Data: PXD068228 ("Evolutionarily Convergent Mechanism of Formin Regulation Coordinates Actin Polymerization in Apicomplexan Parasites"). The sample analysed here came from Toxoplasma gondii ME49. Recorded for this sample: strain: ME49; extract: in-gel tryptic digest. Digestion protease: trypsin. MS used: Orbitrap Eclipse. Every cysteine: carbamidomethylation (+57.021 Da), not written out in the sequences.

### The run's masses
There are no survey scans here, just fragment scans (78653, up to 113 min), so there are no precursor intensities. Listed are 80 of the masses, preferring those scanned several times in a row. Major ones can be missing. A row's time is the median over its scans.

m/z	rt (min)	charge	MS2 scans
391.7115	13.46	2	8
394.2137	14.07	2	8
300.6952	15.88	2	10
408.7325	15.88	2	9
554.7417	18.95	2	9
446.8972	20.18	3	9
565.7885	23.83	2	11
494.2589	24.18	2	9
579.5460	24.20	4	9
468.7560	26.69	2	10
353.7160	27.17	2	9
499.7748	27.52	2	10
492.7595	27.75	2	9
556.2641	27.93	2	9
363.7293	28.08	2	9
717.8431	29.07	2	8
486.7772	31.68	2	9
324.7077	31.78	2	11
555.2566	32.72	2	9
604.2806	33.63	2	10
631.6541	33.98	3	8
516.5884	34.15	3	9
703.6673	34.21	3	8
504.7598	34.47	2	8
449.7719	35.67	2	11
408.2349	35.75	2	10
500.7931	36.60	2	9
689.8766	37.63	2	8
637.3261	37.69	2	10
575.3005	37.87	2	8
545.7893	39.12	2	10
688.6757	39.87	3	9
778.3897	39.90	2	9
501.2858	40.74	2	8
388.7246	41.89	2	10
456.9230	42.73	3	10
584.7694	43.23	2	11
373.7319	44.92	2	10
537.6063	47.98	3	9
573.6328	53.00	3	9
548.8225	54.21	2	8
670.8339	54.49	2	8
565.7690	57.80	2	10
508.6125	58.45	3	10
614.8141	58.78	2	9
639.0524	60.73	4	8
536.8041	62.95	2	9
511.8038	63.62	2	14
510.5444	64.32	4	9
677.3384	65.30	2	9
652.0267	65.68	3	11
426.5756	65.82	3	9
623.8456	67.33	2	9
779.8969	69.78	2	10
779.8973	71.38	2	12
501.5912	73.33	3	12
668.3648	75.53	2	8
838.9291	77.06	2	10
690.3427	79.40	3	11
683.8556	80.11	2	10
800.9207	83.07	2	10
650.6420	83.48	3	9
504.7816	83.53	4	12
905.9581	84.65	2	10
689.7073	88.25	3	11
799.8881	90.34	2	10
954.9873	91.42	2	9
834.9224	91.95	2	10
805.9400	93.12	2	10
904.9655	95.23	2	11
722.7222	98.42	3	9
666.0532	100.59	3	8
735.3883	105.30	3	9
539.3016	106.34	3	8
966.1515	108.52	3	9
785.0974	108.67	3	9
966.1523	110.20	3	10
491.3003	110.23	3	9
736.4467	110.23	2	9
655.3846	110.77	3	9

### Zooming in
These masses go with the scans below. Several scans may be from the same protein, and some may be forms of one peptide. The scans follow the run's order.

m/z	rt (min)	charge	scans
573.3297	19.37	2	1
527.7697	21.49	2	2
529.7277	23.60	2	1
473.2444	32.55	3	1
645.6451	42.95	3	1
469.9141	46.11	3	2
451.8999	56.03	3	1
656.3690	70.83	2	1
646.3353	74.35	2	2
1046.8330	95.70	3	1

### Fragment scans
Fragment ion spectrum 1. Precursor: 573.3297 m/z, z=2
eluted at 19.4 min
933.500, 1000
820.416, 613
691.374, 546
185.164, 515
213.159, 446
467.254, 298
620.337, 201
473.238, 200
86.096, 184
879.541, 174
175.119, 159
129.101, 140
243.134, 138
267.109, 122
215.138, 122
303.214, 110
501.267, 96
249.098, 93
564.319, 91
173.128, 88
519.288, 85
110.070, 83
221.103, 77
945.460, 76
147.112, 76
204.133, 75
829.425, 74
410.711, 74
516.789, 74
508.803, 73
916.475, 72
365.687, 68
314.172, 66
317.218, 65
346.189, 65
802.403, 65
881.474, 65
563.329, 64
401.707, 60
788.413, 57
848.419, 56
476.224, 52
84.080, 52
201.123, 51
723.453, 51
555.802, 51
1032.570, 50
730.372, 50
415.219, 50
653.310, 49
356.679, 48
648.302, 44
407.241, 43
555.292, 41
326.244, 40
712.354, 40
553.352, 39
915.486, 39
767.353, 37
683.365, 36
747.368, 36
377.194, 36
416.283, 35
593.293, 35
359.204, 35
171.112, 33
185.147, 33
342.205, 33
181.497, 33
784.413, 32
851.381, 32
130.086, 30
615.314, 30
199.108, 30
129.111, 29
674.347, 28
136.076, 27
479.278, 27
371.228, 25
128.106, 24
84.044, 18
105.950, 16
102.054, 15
Possible sequences:
1) LVLEATSEKR (0.99)
Protein: Transmembrane protein (TGME49_213610, S8F907)
Assigned peaks:
84.04: immonium E-H2O
84.08: immonium K-NH3
86.10: immonium L/I
102.05: immonium E
175.12: y1
185.16: a2
213.16: b2
215.14: internal-LE-CO
243.13: internal-LE
303.21: y2
314.17: internal-LEA
326.24: b3
342.21: internal-VLE
346.19: y6++
401.71: y7-H2O++
410.71: y7++
415.22: internal-LEAT
467.25: y8++
516.79: y9++
519.29: y4
564.32: precursor-H2O++
620.34: y5
674.35: y6-NH3
691.37: y6
802.40: y7-H2O
820.42: y7
915.49: y8-H2O
916.48: y8-NH3
933.50: y8
1032.57: y9

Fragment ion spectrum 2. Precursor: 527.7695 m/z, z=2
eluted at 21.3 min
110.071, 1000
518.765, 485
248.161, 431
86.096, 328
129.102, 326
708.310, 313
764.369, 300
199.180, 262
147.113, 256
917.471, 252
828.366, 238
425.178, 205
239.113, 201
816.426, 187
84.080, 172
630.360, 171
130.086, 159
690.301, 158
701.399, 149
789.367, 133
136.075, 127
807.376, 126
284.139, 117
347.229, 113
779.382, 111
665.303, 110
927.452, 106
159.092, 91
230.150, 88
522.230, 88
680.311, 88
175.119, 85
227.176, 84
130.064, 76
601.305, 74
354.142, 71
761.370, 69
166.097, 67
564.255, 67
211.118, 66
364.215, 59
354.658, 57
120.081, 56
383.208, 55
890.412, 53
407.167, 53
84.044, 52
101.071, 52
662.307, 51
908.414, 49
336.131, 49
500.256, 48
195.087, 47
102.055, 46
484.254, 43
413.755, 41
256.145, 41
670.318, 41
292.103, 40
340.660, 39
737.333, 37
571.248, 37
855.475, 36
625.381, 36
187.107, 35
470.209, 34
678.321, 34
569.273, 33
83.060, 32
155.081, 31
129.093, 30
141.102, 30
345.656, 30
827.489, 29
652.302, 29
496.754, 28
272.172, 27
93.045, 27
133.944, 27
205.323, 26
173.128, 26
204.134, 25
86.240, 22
Possible sequences:
1) HTDAPWVTK (0.99)
Protein: Transmembrane protein (TGME49_213610, S8F907)
Assigned peaks:
84.08: immonium K-NH3
110.07: immonium H
129.10: y1-H2O
130.09: y1-NH3
147.11: y1
159.09: immonium W
211.12: a2
230.15: y2-H2O
239.11: b2
248.16: y2
256.15: internal-PW-CO
284.14: internal-PW
336.13: b3-H2O
345.66: b6-H2O++
347.23: y3
354.14: b3
354.66: b6++
383.21: internal-PWV
407.17: b4-H2O
425.18: b4
484.25: internal-PWVT
518.77: precursor-H2O++
522.23: b5
630.36: y5
680.31: a6
690.30: b6-H2O
701.40: y6
708.31: b6
779.38: a7
789.37: b7-H2O
807.38: b7
816.43: y7
890.41: b8-H2O
917.47: y8

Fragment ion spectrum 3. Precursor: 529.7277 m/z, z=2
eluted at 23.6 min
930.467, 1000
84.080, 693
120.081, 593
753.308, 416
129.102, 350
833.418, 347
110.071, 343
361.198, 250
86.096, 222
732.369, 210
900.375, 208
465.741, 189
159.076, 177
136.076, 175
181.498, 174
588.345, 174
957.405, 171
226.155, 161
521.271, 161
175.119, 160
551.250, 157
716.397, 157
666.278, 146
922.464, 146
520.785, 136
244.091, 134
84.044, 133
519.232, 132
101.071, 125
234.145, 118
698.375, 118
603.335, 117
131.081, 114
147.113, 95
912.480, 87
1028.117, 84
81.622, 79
Possible sequences:
1) TGFSDMGESK (0.99)
Protein: Transmembrane protein (TGME49_213610, S8F907)
Assigned peaks:
84.04: immonium E-H2O
84.08: immonium K-NH3
120.08: immonium F
129.10: y1-H2O
131.08: a2
147.11: y1
159.08: b2
234.15: y2
551.25: y5
666.28: y6
753.31: y7
900.38: y8
957.41: y9

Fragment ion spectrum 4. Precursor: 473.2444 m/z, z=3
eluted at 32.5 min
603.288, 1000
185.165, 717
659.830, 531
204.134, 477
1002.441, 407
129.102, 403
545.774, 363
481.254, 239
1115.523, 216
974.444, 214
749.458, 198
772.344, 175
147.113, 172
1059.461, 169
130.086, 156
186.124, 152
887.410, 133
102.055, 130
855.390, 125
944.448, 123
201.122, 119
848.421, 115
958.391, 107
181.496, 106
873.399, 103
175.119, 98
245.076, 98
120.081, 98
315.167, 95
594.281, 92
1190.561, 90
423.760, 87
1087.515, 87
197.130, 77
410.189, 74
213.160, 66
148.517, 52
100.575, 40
Possible sequences:
1) VIDELREETEGK (0.99)
Protein: Transmembrane protein (TGME49_213610, S8F907)
Assigned peaks:
102.06: immonium E
129.10: y1-H2O
130.09: y1-NH3
147.11: y1
185.17: a2
186.12: y2-H2O
204.13: y2
213.16: b2
245.08: internal-DE
315.17: y3-H2O
481.25: y8++
545.77: y9++
594.28: y10-H2O++
603.29: y10++
659.83: y11++
848.42: y7

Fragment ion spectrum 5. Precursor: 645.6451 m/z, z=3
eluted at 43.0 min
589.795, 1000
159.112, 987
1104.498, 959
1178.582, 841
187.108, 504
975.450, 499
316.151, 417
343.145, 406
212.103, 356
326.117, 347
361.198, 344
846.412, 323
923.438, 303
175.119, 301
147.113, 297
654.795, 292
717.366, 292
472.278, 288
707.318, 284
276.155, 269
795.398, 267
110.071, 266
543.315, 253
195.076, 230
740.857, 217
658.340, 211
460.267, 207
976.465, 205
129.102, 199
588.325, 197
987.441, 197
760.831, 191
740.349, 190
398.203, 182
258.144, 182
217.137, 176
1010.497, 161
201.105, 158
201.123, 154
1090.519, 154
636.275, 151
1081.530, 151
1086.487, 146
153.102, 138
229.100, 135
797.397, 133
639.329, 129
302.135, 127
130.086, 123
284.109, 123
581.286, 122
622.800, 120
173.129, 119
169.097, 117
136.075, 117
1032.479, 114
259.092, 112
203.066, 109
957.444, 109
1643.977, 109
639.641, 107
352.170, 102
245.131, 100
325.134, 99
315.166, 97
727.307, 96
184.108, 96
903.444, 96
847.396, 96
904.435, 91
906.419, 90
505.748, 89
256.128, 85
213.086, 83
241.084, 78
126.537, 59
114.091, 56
Possible sequences:
1) NPMLSDVPASQHDAPVEK (0.99)
Protein: Transmembrane protein (TGME49_213610, S8F907)
Assigned peaks:
110.07: immonium H
129.10: y1-H2O
130.09: y1-NH3
147.11: y1
184.11: a2
195.08: b2-NH3
212.10: b2
256.13: internal-PAS
258.14: y2-H2O
276.16: y2
302.14: internal-SDV
316.15: internal-LSD
325.13: b3-H2O
326.12: b3-NH3
343.15: b3
398.20: y7++
472.28: y4
505.75: y9++
543.32: y5
581.29: y11-NH3++
589.80: y11++
636.28: internal-PASQHD
639.33: y12++
639.64: precursor-H2O+++
658.34: y6
795.40: y7
1010.50: y9
1081.53: y10
1178.58: y11

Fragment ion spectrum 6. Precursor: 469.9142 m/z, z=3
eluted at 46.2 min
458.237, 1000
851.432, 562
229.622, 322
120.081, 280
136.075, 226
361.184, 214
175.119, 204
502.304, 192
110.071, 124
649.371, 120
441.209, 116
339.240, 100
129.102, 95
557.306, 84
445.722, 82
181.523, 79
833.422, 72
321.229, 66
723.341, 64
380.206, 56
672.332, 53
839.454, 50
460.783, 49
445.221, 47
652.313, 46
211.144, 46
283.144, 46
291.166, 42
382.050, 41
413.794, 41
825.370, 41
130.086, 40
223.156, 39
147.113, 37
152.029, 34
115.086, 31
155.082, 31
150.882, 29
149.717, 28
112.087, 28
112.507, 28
Possible sequences:
1) KPIYFSDVPGER (0.99)
Protein: Transmembrane protein (TGME49_213610, S8F907)
Assigned peaks:
112.09: immonium R-NH3
120.08: immonium F
136.08: immonium Y
155.08: internal-PG
175.12: y1
211.14: internal-PI
229.62: y4++
321.23: b3-H2O
339.24: b3
361.18: y3
441.21: y4-NH3
458.24: y4
502.30: b4
557.31: y5
649.37: b5
672.33: y6
723.34: internal-PIYFSD
833.42: b7-H2O
851.43: b7

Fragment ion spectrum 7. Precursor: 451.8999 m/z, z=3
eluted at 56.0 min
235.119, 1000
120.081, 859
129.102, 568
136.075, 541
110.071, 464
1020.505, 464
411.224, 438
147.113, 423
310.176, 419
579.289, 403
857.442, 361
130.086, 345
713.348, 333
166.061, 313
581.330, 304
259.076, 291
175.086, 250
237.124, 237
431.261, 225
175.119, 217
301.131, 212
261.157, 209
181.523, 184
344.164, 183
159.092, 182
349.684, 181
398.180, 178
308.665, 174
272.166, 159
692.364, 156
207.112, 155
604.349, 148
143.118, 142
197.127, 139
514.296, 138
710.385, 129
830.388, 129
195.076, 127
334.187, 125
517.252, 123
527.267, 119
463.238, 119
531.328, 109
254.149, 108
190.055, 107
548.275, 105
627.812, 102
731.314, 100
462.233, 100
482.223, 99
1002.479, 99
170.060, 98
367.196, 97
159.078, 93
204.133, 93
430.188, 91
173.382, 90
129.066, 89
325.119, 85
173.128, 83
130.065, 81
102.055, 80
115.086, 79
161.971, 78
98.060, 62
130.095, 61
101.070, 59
Possible sequences:
1) VPHYFEGLTYK (0.99)
Protein: Transmembrane protein (TGME49_213610, S8F907)
Assigned peaks:
102.06: immonium E
110.07: immonium H
120.08: immonium F
129.10: y1-H2O
130.09: y1-NH3
136.08: immonium Y
147.11: y1
197.13: b2
235.12: internal-PH
301.13: internal-HY
310.18: y2
334.19: b3
398.18: internal-PHY
411.22: y3
579.29: y9++
581.33: y5
627.81: y10++
692.36: y6-H2O
731.31: internal-PHYFEG
830.39: b7
857.44: y7
1020.51: y8

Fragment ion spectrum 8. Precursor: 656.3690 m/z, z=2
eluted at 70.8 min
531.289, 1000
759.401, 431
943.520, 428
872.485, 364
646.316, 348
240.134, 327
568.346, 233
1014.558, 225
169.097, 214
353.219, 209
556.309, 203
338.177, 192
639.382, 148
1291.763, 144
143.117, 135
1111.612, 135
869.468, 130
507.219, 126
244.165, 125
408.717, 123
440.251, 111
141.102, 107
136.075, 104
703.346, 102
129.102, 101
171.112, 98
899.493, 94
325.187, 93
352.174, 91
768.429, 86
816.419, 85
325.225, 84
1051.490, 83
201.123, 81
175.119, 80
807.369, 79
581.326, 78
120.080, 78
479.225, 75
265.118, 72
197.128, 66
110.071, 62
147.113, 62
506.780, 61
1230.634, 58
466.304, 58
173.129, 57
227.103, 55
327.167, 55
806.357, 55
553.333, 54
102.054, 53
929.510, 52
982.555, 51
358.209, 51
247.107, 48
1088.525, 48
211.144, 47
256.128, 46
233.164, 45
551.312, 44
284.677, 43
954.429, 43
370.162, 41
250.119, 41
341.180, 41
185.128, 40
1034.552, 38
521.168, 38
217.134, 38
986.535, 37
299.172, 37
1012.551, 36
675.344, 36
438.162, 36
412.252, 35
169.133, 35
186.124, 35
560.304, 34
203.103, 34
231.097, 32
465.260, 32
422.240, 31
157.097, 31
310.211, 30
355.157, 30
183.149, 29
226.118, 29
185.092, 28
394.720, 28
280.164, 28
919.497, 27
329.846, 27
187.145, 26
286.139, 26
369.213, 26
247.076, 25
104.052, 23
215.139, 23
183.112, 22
Possible sequences:
1) LSPAALIDPSATR (0.99)
Protein: Transmembrane protein (TGME49_213610, S8F907)
Assigned peaks:
173.13: a2
175.12: y1
183.11: b2-H2O
201.12: b2
240.13: internal-PAA
256.13: internal-SPA
280.16: b3-H2O
327.17: internal-SPAA
353.22: internal-PAAL
369.21: b4
422.24: b5-H2O
440.25: b5
466.30: internal-PAALI
531.29: y5
553.33: b6
556.31: y11++
581.33: internal-PAALID
646.32: y6
759.40: y7
872.49: y8
943.52: y9
1014.56: y10
1111.61: y11

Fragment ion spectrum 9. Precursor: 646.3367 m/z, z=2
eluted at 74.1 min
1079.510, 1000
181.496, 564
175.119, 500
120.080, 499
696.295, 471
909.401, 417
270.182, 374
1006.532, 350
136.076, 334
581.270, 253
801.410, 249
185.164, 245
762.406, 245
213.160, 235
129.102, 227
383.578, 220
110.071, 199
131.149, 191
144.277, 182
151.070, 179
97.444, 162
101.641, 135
Possible sequences:
1) VLGLNVDGSFDR (0.99)
Protein: Transmembrane protein (TGME49_213610, S8F907)
Assigned peaks:
120.08: immonium F
175.12: y1
185.16: a2
213.16: b2
270.18: b3
581.27: y5
696.30: y6
909.40: y8
1079.51: y10

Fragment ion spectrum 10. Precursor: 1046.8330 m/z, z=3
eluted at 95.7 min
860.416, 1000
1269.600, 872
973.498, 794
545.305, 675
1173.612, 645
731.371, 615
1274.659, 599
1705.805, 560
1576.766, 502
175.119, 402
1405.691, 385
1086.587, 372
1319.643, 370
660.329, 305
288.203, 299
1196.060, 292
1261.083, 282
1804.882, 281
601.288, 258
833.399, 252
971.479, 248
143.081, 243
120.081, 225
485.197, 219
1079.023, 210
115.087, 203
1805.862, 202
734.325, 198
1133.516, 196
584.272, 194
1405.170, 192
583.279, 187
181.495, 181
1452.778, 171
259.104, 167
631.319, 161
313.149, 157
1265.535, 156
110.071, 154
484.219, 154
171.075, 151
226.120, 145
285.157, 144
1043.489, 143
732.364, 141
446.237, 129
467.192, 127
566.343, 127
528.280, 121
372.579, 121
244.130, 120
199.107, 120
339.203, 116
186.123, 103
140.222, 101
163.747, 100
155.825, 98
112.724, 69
Possible sequences:
1) AATSGNVFSFAGSHVEGNMTSLIEADQEIR (0.99)
Protein: Transmembrane protein (TGME49_213610, S8F907)
Assigned peaks:
110.07: immonium H
115.09: a2
120.08: immonium F
143.08: b2
175.12: y1
226.12: b3-H2O
244.13: b3
259.10: internal-SGN
288.20: y2
313.15: b4-H2O
484.22: b6-H2O
485.20: b6-NH3
528.28: y4-NH3
545.31: y4
583.28: b7-H2O
584.27: b7-NH3
601.29: b7
660.33: y5
731.37: y6
860.42: y7
971.48: y17++
973.50: y8
1043.49: y19++
1079.02: y20++
1086.59: y9
1173.61: y10
1196.06: y22++
1261.08: y23-NH3++
1269.60: y23++
1274.66: y11
1405.69: y12
1576.77: y14
1705.81: y15
1804.88: y16

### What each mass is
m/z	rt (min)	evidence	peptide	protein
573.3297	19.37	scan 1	LVLEATSEKR	Transmembrane protein (S8F907)
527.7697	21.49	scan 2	HTDAPWVTK	Transmembrane protein (S8F907)
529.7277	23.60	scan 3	TGFSDMGESK	Transmembrane protein (S8F907)
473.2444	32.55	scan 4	VIDELREETEGK	Transmembrane protein (S8F907)
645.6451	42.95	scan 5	NPMLSDVPASQHDAPVEK	Transmembrane protein (S8F907)
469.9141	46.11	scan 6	KPIYFSDVPGER	Transmembrane protein (S8F907)
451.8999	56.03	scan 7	VPHYFEGLTYK	Transmembrane protein (S8F907)
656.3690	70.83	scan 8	LSPAALIDPSATR	Transmembrane protein (S8F907)
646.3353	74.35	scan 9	VLGLNVDGSFDR	Transmembrane protein (S8F907)
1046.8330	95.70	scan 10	AATSGNVFSFAGSHVEGNMTSLIEADQEIR	Transmembrane protein (S8F907)

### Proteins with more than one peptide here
- Scans 1, 2, 3, 4, 5, 6, 7, 8, 9 and 10: 10 peptides of Transmembrane protein (TGME49_213610, S8F907). These scans cover residues 332-341, 355-372, 380-391, 435-447, 629-658, 691-699, 707-716, 903-914, 972-982 and 987-998 of its 1015 residues.